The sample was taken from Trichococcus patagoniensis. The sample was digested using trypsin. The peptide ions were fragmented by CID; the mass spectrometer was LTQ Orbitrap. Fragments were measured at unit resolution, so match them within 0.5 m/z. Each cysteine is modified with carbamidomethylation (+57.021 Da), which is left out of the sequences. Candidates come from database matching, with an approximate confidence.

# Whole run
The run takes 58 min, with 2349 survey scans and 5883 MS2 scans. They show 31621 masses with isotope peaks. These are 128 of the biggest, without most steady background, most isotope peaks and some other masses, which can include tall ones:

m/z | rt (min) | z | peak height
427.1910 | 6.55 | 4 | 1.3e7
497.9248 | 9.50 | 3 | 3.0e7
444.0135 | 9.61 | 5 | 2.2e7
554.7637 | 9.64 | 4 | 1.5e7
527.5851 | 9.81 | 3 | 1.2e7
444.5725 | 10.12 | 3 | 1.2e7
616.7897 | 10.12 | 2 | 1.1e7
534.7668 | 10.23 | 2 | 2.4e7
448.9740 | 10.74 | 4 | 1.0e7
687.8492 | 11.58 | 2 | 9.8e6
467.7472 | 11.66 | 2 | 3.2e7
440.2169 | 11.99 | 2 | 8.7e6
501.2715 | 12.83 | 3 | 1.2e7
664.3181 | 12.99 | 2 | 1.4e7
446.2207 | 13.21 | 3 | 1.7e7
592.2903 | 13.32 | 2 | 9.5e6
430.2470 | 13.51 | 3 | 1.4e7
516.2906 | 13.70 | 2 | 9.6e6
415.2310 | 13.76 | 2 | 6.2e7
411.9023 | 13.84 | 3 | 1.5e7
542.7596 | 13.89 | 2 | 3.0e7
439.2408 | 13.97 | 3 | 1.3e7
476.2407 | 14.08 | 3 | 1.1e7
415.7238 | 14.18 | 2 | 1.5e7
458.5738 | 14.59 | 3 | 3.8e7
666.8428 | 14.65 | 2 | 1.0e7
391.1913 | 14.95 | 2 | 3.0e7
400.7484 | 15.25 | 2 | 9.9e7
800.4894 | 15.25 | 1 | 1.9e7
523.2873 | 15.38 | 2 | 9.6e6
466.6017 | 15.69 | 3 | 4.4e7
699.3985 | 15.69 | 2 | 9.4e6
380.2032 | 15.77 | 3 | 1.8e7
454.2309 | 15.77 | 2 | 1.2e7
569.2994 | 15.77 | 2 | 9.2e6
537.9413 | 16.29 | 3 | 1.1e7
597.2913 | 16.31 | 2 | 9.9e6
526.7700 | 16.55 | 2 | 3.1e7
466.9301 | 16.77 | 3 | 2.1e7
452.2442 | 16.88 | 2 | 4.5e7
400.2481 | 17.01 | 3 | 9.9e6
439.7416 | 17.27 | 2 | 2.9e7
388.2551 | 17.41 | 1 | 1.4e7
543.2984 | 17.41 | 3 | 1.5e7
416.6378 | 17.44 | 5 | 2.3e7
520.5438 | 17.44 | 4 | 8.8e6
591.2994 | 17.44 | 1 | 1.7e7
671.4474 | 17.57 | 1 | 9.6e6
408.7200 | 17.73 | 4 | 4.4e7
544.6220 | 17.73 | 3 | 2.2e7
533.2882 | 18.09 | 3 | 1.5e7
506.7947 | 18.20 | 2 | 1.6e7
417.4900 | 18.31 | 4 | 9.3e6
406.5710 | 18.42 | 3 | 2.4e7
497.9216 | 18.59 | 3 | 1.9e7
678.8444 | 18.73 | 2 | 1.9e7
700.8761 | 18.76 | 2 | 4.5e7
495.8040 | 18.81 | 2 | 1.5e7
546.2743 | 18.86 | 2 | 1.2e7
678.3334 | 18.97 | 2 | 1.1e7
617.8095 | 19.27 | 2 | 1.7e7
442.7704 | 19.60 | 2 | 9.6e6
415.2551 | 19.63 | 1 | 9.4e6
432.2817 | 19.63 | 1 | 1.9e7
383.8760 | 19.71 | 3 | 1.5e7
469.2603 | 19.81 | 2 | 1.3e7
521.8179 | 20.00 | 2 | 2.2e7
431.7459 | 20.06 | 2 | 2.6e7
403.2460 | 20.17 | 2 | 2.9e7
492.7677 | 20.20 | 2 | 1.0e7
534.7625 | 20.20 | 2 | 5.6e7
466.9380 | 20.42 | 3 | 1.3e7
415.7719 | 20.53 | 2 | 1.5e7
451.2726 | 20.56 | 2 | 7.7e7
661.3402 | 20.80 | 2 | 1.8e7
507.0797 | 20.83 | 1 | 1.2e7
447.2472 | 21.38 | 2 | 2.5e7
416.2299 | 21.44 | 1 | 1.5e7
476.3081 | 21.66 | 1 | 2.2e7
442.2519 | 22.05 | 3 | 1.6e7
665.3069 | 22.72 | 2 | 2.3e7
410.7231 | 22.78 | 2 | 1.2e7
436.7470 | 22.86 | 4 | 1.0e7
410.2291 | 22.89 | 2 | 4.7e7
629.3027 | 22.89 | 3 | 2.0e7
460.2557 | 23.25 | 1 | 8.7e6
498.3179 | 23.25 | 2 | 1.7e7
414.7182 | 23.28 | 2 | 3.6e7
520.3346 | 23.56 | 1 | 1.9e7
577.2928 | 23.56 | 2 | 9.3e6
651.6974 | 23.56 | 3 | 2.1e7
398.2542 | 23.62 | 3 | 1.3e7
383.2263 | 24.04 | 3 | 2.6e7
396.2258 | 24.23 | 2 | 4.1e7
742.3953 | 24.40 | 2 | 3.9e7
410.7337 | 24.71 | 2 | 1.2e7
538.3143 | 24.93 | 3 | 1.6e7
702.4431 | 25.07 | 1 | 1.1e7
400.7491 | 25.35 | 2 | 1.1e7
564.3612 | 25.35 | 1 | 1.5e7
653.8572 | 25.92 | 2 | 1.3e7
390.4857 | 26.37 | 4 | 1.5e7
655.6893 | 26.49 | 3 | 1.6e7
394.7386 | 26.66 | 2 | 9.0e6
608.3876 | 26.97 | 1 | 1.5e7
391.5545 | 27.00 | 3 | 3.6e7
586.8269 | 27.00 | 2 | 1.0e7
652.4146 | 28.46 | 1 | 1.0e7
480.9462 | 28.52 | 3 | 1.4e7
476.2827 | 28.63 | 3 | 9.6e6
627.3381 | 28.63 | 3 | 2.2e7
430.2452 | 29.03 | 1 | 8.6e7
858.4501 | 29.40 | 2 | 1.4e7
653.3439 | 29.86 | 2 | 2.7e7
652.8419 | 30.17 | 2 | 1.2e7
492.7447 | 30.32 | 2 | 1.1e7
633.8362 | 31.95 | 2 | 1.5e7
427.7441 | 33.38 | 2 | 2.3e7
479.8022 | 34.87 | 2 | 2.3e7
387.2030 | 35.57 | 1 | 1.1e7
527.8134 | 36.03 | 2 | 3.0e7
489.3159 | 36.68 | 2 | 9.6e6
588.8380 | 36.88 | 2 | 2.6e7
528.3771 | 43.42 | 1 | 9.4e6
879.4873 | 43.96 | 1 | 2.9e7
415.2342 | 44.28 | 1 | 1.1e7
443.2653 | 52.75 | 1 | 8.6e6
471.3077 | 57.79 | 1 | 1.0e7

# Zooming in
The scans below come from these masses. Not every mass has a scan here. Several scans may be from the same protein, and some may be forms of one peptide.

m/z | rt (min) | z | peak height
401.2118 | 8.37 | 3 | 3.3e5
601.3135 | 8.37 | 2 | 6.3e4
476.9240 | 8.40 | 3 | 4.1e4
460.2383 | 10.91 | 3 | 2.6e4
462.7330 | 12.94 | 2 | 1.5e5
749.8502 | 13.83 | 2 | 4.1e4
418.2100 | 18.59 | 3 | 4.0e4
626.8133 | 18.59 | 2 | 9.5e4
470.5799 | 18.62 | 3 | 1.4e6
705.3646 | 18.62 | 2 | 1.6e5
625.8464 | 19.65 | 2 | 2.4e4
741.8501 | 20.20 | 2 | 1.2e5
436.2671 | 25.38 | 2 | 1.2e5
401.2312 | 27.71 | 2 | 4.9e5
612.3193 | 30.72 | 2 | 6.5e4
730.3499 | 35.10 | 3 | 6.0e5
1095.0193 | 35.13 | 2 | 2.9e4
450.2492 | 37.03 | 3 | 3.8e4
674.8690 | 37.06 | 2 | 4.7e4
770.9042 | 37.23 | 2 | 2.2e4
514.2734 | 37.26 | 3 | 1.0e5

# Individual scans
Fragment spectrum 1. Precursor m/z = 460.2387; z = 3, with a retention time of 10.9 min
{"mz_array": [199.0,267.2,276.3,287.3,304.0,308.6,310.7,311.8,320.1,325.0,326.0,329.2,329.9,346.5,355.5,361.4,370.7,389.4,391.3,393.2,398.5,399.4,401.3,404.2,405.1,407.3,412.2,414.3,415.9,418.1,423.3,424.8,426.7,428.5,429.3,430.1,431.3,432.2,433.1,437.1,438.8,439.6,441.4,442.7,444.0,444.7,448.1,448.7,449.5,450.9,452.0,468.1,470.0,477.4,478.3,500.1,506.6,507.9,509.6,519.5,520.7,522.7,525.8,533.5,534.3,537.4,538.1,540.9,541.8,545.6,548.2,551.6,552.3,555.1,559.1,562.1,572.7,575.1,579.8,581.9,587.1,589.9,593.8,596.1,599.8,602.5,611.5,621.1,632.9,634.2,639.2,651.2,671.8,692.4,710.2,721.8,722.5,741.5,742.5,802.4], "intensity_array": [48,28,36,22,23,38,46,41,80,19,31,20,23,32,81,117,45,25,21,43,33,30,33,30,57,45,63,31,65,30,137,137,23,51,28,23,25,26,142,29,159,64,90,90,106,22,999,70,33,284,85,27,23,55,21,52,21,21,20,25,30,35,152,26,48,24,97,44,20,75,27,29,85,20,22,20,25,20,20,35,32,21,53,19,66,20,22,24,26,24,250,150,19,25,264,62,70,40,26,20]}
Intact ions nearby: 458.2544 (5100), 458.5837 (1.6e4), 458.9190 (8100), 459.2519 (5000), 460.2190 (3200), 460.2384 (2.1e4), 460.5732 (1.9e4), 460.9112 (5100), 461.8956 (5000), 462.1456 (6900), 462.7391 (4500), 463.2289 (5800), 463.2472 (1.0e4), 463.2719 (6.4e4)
Annotated peaks:
- 423.3: y3
- 639.2: y5
- 710.2: y6
- 355.5: y6++
- 525.8: y9++
- 329.2: b3
- 538.1: b5-H2O
- 552.3: y4 or b10++
Sequences that fit: {"EAQKVLASEM(+15.99)TR": 0.99}

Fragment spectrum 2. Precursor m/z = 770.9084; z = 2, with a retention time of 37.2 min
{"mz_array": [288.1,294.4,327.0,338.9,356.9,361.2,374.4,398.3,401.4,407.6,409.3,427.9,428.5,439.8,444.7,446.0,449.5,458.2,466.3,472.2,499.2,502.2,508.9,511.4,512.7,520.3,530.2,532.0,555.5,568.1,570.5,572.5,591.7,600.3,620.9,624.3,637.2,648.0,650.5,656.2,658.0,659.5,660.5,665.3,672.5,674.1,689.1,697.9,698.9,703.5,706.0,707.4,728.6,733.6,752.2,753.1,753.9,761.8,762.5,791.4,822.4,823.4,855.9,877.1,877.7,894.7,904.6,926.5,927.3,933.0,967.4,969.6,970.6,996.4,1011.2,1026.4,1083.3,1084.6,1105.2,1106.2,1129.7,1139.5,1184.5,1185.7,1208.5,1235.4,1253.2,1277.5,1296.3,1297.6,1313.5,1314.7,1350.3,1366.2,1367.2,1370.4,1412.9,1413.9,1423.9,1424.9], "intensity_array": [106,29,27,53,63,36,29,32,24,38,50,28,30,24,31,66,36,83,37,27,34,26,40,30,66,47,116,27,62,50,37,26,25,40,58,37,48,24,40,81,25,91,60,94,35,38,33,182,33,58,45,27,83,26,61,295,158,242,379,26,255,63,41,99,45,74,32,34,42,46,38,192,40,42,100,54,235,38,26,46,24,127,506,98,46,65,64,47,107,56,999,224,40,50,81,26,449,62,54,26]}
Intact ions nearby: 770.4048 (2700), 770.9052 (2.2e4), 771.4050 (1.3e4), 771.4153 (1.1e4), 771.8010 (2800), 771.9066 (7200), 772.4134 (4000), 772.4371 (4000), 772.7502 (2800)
Annotated peaks:
- 288.1: y2
- 401.4: y3
- 530.2: y4
- 659.5: y5
- 822.4: y6
- 969.6: y7
- 1083.3: y8
- 1184.5: y9
- 1313.5: y10
- 1412.9: y11
- 458.2: b4
- 1011.2: b8
- 697.9: y11-H2O++
- 761.8: precursor-H2O++
- 823.4: y6 iso1
- 970.6: y7 iso1
- 1314.7: y10 iso1
- 1413.9: y11 iso1
Sequences that fit: {"KVETNFYEEILR": 0.99}

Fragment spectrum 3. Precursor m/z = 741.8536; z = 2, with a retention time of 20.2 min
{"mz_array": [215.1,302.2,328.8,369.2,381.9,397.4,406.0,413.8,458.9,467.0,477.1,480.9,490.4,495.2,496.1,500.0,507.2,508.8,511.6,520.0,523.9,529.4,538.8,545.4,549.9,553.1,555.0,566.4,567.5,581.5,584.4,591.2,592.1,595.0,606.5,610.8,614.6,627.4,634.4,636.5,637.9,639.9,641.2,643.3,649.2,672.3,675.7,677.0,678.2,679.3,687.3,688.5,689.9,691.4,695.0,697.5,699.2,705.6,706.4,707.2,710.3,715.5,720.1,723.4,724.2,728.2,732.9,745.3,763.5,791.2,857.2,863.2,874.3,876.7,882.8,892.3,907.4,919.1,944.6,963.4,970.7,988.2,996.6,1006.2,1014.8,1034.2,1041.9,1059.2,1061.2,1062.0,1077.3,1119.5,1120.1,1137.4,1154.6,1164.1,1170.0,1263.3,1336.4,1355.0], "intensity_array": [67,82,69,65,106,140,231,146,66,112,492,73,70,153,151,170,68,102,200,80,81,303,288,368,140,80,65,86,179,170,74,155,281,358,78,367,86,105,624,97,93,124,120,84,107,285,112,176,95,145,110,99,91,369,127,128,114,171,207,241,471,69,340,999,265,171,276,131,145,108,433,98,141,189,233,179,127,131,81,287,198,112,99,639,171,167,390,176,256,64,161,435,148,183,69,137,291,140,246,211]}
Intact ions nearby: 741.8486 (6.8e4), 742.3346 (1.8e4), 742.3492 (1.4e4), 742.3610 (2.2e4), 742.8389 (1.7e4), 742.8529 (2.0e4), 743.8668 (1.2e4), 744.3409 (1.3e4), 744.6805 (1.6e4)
Annotated peaks:
- 406.0: y4
- 520.0: y5
- 591.2: y6
- 720.1: y7
- 791.2: y8
- 1006.2: y10
- 1137.4: y11
- 634.4: y12++
- 215.1: b2
- 477.1: b4
- 892.3: b8
- 963.4: b9
- 1077.3: b10
- 1336.4: b13
- 458.9: b4-H2O
- 874.3: b8-H2O
- 732.9: precursor-H2O++
Sequences that fit: {"LTMMSQAEANSATK": 0.99}

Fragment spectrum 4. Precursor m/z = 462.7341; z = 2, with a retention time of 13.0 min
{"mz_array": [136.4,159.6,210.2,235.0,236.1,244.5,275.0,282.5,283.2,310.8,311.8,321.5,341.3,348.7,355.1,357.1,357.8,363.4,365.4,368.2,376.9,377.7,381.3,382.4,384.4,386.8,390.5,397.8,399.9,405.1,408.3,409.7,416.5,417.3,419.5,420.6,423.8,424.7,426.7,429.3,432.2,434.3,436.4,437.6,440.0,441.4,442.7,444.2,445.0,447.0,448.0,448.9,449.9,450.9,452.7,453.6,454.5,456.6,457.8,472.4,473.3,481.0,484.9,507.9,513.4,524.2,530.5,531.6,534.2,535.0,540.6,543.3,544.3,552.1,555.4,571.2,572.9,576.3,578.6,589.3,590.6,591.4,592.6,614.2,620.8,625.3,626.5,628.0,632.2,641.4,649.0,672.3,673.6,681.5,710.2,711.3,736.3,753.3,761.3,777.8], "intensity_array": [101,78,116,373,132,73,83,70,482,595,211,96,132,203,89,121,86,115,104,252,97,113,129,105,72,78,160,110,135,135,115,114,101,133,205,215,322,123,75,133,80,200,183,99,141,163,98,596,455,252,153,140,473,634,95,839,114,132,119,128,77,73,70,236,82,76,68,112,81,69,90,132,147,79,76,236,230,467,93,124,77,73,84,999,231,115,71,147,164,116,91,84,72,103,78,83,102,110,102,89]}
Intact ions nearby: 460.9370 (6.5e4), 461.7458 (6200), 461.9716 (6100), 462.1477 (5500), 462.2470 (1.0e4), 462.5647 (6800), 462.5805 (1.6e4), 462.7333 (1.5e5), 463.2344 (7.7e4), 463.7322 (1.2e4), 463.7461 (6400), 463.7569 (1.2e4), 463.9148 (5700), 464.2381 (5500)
Annotated peaks:
- 543.3: y5
- 614.2: y6
- 761.3: y7
- 310.8: b2
- 283.2: a2
- 453.6: precursor-H2O++
Sequences that fit: {"YFAANNPK": 0.95}

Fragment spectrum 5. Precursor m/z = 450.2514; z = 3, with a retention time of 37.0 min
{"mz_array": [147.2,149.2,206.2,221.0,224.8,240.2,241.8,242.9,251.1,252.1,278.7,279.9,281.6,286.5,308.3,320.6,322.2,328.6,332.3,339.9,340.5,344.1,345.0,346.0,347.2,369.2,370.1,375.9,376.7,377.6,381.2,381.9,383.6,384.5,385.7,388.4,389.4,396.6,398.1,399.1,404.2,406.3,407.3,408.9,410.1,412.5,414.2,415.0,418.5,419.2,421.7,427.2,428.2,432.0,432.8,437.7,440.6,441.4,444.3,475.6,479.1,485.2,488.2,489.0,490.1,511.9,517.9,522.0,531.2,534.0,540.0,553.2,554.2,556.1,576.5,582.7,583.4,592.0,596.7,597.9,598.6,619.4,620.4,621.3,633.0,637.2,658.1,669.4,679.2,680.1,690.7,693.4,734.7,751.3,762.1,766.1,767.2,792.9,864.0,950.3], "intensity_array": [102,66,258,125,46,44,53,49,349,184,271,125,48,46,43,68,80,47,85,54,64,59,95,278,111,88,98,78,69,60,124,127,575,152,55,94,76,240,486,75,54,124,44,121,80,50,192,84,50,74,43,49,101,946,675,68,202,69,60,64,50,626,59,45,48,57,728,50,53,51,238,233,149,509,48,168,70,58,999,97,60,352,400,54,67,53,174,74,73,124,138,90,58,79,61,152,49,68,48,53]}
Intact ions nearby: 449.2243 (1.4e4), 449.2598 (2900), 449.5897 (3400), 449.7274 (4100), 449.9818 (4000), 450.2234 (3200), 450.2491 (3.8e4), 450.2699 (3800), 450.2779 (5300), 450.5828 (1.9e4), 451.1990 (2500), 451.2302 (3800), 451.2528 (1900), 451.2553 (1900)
Annotated peaks:
- 485.2: y3
- 556.1: y4
- 278.7: y4++
- 766.1: y6
- 383.6: y6++
- 419.2: y7++
- 950.3: y8
- 540.0: y9++
- 596.7: y10++
- 680.1: b7
- 767.2: y6 iso1
Sequences that fit: {"GVIEIAPLAYM(+15.99)R": 0.99}

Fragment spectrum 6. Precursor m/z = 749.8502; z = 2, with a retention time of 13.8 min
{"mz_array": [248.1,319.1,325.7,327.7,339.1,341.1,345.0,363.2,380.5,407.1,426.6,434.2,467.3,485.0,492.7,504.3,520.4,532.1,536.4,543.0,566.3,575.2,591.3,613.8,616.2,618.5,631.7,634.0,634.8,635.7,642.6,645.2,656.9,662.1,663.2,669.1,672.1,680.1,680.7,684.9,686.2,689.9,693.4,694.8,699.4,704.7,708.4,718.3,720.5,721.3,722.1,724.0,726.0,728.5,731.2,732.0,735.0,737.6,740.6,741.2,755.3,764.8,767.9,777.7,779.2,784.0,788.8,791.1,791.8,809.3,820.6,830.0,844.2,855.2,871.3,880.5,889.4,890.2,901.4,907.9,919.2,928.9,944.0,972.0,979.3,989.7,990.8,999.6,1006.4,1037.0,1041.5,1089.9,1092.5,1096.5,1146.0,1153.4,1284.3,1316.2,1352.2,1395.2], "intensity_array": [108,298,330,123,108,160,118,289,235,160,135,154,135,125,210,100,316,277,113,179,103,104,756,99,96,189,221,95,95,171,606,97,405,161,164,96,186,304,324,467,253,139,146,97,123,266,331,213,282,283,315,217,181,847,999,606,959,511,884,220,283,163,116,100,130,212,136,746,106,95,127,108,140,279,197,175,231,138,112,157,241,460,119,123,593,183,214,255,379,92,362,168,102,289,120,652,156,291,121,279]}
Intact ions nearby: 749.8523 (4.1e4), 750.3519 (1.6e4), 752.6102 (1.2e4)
Compared with scan 3, the neutral mass is about 15.99 Da heavier. Recurring here: that scan's y5, y6, y7, y8 and y10. Shifted by that mass, divided by the ion's charge: that scan's b9 to 979.3, y11 to 1153.4, y12++ to 642.6.
Annotated peaks:
- 248.1: y2
- 319.1: y3
- 520.4: y5
- 591.3: y6
- 720.5: y7
- 791.1: y8
- 919.2: y9
- 1006.4: y10
- 1153.4: y11
- 642.6: y12++
- 693.4: y13++
- 708.4: b6
- 779.2: b7
- 979.3: b9
- 901.4: y9-H2O
- 740.6: precursor-H2O++
Sequences that fit: {"LTMM(+15.99)SQAEANSATK": 0.90, "LTM(+15.99)MSQAEANSATK": 0.10}
Localization is not certain.

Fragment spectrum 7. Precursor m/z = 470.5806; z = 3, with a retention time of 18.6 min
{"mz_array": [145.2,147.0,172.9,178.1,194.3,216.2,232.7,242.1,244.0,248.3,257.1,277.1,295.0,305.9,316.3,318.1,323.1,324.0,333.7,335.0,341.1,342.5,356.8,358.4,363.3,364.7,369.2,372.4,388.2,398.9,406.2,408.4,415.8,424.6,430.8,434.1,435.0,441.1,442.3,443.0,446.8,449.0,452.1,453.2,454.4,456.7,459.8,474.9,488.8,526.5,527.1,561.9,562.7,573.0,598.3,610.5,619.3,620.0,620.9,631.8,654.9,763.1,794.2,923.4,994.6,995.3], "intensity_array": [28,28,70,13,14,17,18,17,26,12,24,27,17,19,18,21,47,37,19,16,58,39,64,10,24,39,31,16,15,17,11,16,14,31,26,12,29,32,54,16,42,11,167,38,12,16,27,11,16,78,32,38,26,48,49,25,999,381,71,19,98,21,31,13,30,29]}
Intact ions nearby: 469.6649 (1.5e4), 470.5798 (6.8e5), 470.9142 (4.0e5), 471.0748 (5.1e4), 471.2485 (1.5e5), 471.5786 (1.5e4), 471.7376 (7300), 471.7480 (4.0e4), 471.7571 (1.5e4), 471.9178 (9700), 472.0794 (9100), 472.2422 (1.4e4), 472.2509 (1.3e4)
Annotated peaks:
- 147.0: y1
- 526.5: y10++
- 561.9: y11++
- 619.3: y12++
- 654.9: y13++
- 452.1: y4-H2O
- 341.1: b4-H2O
- 453.2: y4-H2O iso1
Sequences that fit: {"TADACGAHGVIIPK": 0.99}

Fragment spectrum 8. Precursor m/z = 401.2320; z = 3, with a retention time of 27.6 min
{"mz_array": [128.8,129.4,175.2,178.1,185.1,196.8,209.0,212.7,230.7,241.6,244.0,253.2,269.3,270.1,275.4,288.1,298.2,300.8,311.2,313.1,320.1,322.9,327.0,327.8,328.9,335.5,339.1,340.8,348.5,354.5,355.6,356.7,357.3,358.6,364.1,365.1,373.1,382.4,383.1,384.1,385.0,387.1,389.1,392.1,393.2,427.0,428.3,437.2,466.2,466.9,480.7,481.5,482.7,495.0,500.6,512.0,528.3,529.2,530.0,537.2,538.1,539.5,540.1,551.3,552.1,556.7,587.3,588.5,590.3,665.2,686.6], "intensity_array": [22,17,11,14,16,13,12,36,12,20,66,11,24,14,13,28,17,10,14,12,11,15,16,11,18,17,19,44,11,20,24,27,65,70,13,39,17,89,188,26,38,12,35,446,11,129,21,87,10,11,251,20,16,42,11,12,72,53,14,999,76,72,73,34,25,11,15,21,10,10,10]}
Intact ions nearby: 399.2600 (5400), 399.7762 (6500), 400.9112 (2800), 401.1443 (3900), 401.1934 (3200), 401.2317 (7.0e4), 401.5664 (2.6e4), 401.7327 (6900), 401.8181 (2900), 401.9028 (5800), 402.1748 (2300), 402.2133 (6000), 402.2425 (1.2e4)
Annotated peaks:
- 437.2: y8++
- 480.7: y9++
- 537.2: y10++
- 382.4: y11+++
Sequences that fit: {"GALSGLIDAEKK": 0.70}

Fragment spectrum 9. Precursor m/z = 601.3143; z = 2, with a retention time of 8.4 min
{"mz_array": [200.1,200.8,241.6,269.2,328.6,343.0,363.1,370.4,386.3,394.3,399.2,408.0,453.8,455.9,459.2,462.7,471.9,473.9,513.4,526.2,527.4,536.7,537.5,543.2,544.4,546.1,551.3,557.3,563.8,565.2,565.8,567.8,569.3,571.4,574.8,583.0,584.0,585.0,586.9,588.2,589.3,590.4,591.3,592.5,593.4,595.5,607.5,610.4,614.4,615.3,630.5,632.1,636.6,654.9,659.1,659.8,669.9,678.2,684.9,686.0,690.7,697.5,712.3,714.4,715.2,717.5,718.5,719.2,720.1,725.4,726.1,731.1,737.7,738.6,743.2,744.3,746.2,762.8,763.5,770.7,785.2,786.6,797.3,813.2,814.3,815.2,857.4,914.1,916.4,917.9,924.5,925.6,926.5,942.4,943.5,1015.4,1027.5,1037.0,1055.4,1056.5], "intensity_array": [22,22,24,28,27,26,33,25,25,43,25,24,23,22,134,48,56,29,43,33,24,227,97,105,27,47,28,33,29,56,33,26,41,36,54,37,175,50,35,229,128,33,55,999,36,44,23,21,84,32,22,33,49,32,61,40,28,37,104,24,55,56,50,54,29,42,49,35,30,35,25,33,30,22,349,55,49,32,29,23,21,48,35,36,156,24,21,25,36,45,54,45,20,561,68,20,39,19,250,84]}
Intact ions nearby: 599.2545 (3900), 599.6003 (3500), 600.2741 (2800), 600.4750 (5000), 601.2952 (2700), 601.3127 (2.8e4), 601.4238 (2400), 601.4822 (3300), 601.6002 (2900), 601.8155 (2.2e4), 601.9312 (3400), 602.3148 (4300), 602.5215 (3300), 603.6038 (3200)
Annotated peaks:
- 459.2: y4
- 588.2: y5
- 916.4: y8
- 536.7: y9++
- 543.2: b4
- 614.4: b5
- 743.2: b6
- 814.3: b7
- 942.4: b8
- 1055.4: b9
- 526.2: b4-NH3
- 797.3: b7-NH3
- 592.5: precursor-H2O++
- 615.3: b5 iso1
- 744.3: b6 iso1
- 815.2: b7 iso1
- 943.5: b8 iso1
- 1056.5: b9 iso1
Sequences that fit: {"ERQEAEAQIK": 0.99}

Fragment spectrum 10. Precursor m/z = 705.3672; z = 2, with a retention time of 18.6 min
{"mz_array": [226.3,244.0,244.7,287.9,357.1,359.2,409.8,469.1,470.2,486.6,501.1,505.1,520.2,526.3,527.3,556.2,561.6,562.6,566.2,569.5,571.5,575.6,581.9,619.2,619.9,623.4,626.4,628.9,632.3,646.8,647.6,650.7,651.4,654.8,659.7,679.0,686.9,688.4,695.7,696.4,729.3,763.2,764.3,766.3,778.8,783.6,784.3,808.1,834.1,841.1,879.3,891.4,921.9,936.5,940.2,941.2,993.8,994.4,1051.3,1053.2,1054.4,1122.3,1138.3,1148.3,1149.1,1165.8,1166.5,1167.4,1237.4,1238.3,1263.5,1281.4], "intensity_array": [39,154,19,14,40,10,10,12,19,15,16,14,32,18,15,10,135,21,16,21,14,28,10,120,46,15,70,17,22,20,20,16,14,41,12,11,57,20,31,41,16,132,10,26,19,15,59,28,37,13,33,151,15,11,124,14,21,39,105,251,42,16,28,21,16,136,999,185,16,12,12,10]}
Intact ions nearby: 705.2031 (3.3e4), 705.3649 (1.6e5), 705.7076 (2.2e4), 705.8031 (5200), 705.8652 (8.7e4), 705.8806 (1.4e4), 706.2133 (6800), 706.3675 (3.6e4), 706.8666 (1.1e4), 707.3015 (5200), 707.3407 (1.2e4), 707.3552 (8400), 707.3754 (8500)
The same neutral mass as scan 7, in a different charge state and at about the same time. Shared peaks include scan 7's y11++, y12++ and y13++.
Annotated peaks:
- 244.0: y2
- 357.1: y3
- 569.5: y5
- 626.4: y6
- 763.2: y7
- 891.4: y9
- 1051.3: y10
- 561.6: y11++
- 619.2: y12++
- 654.8: y13++
- 784.3: b8
- 940.2: b10
- 1053.2: b11
- 1166.5: b12
- 632.3: b13++
- 766.3: b8-H2O
- 1148.3: b12-H2O
- 1138.3: a12
- 696.4: precursor-H2O++
- 764.3: y7 iso1
- 941.2: b10 iso1
- 1054.4: b11 iso1
- 1167.4: b12 iso1
Sequences that fit: {"TADACGAHGVIIPK": 0.99}

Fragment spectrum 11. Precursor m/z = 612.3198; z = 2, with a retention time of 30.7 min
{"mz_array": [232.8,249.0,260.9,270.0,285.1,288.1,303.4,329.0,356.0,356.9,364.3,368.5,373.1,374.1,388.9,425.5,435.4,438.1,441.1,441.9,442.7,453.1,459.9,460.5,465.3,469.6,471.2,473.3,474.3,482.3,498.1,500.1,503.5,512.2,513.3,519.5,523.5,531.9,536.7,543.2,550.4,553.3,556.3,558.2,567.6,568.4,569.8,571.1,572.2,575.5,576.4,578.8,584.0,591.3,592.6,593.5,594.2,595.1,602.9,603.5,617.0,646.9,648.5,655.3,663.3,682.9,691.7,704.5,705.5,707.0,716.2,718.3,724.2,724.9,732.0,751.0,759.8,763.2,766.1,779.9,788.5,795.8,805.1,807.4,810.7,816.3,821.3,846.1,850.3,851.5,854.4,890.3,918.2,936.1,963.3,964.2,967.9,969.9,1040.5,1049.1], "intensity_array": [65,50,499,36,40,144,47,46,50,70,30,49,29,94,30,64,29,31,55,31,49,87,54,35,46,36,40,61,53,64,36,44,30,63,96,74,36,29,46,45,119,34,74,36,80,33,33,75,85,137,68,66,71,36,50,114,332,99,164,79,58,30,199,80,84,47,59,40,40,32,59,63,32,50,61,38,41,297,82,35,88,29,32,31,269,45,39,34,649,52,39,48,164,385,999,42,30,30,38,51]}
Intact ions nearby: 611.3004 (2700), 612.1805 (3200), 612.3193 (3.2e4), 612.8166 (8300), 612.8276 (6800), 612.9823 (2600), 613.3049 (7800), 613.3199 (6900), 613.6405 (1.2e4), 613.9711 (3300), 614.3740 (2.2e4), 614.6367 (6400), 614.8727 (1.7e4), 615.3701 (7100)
Annotated peaks:
- 288.1: y2
- 763.2: y7
- 850.3: y8
- 963.3: y9
- 260.9: b2
- 374.1: b3
- 663.3: b6
- 821.3: b8
- 936.1: b9
- 558.2: b5-H2O
- 918.2: b9-H2O
- 964.2: y9 iso1
Sequences that fit: {"LFLSDSSADIR": 0.99}

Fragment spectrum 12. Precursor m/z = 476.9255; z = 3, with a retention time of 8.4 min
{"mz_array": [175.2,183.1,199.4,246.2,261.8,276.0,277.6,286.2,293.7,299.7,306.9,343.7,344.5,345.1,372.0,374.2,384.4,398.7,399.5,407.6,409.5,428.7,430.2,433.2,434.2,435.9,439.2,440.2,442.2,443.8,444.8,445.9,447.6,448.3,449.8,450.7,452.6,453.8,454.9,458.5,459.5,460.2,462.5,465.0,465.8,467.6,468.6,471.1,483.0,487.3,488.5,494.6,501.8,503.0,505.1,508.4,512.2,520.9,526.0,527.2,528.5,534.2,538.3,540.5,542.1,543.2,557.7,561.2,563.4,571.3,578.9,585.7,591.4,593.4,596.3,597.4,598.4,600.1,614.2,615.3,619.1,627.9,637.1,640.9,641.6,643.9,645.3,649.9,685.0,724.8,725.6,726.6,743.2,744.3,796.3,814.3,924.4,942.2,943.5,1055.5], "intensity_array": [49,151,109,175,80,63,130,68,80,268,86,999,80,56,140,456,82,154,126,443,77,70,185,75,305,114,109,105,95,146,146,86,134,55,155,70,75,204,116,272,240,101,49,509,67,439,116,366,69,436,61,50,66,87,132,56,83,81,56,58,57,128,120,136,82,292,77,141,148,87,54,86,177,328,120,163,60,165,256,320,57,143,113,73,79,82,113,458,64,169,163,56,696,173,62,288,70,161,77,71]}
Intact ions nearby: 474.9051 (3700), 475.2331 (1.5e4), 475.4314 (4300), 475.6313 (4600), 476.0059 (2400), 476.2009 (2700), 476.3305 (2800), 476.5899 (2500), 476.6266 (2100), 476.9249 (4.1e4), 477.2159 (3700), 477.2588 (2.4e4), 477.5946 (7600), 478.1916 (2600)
Relative to scan 9, the neutral mass is about 227.14 Da heavier. The peaks in common include scan 9's b4, b5, b6, b7 and b9.
Annotated peaks:
- 246.2: y2
- 374.2: y3
- 487.3: y4
- 615.3: y5
- 343.7: y6++
- 443.8: y8++
- 508.4: y9++
- 434.2: y11+++
- 286.2: b2
- 543.2: b4
- 614.2: b5
- 743.2: b6
- 372.0: b6++
- 814.3: b7
- 407.6: b7++
- 1055.5: b9
- 627.9: b11++
- 796.3: b7-H2O
- 924.4: b8-H2O
- 471.1: precursor-H2O+++
- 488.5: y4 iso1
- 744.3: b6 iso1
Sequences that fit: {"ERQEAEAQIKAR": 0.99}

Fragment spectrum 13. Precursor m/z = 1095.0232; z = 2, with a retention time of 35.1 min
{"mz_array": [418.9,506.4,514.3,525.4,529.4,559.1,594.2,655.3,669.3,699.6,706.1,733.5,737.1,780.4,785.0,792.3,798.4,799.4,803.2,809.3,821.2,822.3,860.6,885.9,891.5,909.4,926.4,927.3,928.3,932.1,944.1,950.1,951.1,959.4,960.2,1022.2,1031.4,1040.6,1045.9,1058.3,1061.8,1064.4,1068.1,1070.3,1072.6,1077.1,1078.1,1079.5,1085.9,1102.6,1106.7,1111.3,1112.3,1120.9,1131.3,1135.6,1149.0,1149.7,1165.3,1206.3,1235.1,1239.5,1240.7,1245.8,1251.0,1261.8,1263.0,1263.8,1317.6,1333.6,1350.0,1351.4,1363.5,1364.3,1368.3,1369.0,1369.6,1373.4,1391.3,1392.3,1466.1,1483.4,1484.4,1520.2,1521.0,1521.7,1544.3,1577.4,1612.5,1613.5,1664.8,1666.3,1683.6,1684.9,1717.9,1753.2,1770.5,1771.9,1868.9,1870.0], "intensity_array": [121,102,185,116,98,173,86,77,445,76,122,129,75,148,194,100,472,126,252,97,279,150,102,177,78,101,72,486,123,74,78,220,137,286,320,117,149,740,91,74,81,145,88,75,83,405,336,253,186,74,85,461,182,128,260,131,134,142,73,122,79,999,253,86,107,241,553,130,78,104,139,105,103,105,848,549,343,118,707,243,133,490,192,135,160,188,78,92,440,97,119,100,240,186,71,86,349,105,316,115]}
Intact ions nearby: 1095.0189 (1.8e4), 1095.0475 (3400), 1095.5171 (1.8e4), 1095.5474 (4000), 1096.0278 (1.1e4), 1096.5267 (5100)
Annotated peaks:
- 669.3: y7
- 798.4: y8
- 927.3: y9
- 1040.6: y10
- 1111.3: y11
- 1239.5: y12
- 1368.3: y13
- 1483.4: y14
- 1612.5: y15
- 1683.6: y16
- 1770.5: y17
- 885.9: y17++
- 959.4: y18++
- 418.9: b4
- 706.1: b7
- 821.2: b8
- 950.1: b9
- 1391.3: b13
- 1577.4: b15
- 1664.8: b16
- 1868.9: b18
- 594.2: y6-H2O
- 1351.4: y13-NH3
- 559.1: b6-H2O
- 803.2: b8-H2O
- 932.1: b9-H2O
- 1131.3: b11-H2O
- 1373.4: b13-H2O
- 1085.9: precursor-H2O++
- 799.4: y8 iso1
- 822.3: b8 iso1
- 928.3: y9 iso1
- 951.1: b9 iso1
- 1112.3: y11 iso1
- 1240.7: y12 iso1
- 1392.3: b13 iso1
- 1484.4: y14 iso1
- 1613.5: y15 iso1
- 1870.0: b18 iso1
Sequences that fit: {"TGIFSAEDEKALEEGSGFSSK": 0.99}

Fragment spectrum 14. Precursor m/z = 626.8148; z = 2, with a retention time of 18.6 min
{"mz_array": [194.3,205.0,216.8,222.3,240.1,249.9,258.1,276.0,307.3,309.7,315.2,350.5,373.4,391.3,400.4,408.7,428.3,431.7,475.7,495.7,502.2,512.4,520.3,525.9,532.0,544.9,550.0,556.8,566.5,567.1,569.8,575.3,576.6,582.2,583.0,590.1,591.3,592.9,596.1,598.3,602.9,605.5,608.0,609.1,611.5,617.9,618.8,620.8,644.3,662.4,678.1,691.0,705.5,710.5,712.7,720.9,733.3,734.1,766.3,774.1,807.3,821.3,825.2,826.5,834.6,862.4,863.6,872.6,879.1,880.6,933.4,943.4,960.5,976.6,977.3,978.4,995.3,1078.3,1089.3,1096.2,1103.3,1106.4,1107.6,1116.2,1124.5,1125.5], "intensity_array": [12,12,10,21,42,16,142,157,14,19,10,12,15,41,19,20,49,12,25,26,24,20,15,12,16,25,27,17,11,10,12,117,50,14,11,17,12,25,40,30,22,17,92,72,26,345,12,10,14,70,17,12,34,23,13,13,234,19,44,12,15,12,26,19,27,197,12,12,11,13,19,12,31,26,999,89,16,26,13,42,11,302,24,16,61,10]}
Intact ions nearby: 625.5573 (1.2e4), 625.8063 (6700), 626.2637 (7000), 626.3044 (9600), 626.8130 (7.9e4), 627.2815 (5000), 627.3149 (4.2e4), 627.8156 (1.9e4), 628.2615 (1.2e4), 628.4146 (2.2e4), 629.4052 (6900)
Annotated peaks:
- 276.0: y2
- 391.3: y3
- 825.2: y7
- 258.1: b2
- 428.3: b4
- 575.3: b5
- 662.4: b6
- 733.3: b7
- 862.4: b8
- 977.3: b9
- 1106.4: b10
- 502.2: y4-H2O
- 240.1: b2-H2O
- 960.5: b9-NH3
- 617.9: precursor-H2O++
- 734.1: b7 iso1
- 863.6: b8 iso1
- 978.4: b9 iso1
Sequences that fit: {"RTGIFSAEDEK": 0.99}

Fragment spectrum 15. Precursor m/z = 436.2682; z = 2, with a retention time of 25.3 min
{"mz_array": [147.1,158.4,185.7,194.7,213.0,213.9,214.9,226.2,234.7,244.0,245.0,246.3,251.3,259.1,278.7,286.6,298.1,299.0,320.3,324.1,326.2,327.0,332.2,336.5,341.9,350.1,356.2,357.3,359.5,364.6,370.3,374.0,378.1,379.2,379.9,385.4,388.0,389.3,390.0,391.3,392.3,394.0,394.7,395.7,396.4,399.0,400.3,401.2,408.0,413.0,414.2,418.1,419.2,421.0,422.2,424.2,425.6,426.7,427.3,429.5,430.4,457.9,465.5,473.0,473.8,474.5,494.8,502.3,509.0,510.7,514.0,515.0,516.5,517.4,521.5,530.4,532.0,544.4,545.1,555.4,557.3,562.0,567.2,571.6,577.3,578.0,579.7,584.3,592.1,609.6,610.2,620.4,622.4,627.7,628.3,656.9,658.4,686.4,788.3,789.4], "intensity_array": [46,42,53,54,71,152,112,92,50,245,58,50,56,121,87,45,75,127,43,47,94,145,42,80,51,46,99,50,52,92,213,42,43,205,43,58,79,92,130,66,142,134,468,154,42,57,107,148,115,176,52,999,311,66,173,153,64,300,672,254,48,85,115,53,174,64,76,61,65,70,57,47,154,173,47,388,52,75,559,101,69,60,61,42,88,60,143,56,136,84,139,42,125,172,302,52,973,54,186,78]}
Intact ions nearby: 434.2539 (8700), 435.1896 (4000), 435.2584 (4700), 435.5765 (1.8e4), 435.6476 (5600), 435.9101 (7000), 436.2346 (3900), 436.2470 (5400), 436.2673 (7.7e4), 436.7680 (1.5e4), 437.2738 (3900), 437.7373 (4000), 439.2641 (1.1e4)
Annotated peaks:
- 147.1: y1
- 244.0: y2
- 545.1: y5
- 658.4: y6
- 379.2: y7++
- 213.9: b3
- 327.0: b4
- 628.3: b7
- 610.2: b7-H2O
- 427.3: precursor-H2O++
Sequences that fit: {"GGVLSTLPK": 0.99}

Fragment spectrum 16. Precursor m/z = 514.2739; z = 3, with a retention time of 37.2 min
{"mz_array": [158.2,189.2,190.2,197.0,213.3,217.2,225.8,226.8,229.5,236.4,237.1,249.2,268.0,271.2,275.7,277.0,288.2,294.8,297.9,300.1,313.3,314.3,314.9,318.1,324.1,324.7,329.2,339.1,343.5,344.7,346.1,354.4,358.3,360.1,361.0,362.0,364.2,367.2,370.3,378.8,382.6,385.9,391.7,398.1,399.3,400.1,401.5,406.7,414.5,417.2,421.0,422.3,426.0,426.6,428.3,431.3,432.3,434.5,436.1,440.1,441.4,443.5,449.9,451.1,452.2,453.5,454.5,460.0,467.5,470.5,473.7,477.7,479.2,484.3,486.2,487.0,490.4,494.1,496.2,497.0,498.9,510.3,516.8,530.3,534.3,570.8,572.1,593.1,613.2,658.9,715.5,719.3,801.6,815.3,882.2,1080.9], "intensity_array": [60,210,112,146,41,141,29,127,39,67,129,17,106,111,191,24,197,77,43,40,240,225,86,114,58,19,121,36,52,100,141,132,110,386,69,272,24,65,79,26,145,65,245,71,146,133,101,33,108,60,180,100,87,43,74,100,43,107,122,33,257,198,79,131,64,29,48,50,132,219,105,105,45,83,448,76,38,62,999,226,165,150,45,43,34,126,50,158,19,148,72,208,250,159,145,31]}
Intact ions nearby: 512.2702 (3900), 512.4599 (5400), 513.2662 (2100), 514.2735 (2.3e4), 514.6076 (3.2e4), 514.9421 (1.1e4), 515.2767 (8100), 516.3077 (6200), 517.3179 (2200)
Annotated peaks:
- 288.2: y2
- 530.3: y4
- 593.1: y9++
- 572.1: b5
- 719.3: b6
- 360.1: b6++
- 882.2: b7
- 570.8: b9++
- 339.1: b3-H2O
- 440.1: b4-H2O
- 329.2: a3
Sequences that fit: {"KVETNFYEEILR": 0.99}

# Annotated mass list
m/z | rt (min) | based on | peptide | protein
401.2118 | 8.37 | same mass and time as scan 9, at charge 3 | ERQEAEAQIK | yidC
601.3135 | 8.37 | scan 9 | ERQEAEAQIK | yidC
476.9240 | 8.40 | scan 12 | ERQEAEAQIKAR | yidC
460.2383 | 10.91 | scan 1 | EAQKVLASEM(+15.99)TR | tyrS
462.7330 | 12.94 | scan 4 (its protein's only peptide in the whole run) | YFAANNPK | Uncharacterized protein (A0A2T5IM28) (rests on one peptide)
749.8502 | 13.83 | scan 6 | LTMM(+15.99)SQAEANSATK (site uncertain) | yidC
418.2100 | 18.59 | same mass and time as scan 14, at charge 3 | RTGIFSAEDEK | AGZA family xanthine/uracil permease-like MFS transporter (A0A2T5IMZ1)
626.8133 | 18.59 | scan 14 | RTGIFSAEDEK | AGZA family xanthine/uracil permease-like MFS transporter (A0A2T5IMZ1)
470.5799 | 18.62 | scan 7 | TADACGAHGVIIPK | 23S rRNA (Guanosine2251-2'-O)-methyltransferase (A0A2T5IJJ1)
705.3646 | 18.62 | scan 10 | TADACGAHGVIIPK | 23S rRNA (Guanosine2251-2'-O)-methyltransferase (A0A2T5IJJ1)
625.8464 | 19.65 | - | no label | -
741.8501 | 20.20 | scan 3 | LTMMSQAEANSATK | yidC
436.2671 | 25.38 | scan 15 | GGVLSTLPK | Putative oxidoreductase (A0A2T5IN10)
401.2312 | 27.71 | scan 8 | GALSGLIDAEKK (uncertain) | PhoH-like protein (A0A2T5IKD5), if the peptide is right
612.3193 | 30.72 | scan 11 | LFLSDSSADIR | tyrS
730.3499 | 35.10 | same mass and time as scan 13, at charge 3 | TGIFSAEDEKALEEGSGFSSK | AGZA family xanthine/uracil permease-like MFS transporter (A0A2T5IMZ1)
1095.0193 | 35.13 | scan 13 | TGIFSAEDEKALEEGSGFSSK | AGZA family xanthine/uracil permease-like MFS transporter (A0A2T5IMZ1)
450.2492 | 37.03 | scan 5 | GVIEIAPLAYM(+15.99)R | PhoH-like protein (A0A2T5IKD5)
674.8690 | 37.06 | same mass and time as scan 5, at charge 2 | GVIEIAPLAYM(+15.99)R | PhoH-like protein (A0A2T5IKD5)
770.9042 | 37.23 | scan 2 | KVETNFYEEILR | Glycosyltransferase involved in cell wall biosynthesis (A0A2T5IQ25)
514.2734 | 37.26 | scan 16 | KVETNFYEEILR | Glycosyltransferase involved in cell wall biosynthesis (A0A2T5IQ25)

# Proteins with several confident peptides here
- Scans 1 and 11: 2 peptides of Tyrosine--tRNA ligase (tyrS, A0A2T5IPC6). These scans cover residues 108-118 and 293-304 of its 420 residues.
- Scans 3, 6, 9 and 12: 3 peptides of Membrane protein insertase YidC (yidC, A0A2T5IIH7). These scans cover residues 188-201 and 249-260 of its 276 residues.
- Scans 13 and 14: 2 peptides of AGZA family xanthine/uracil permease-like MFS transporter (C8U37_10565, A0A2T5IMZ1). These scans cover residues 311-332 of its 487 residues.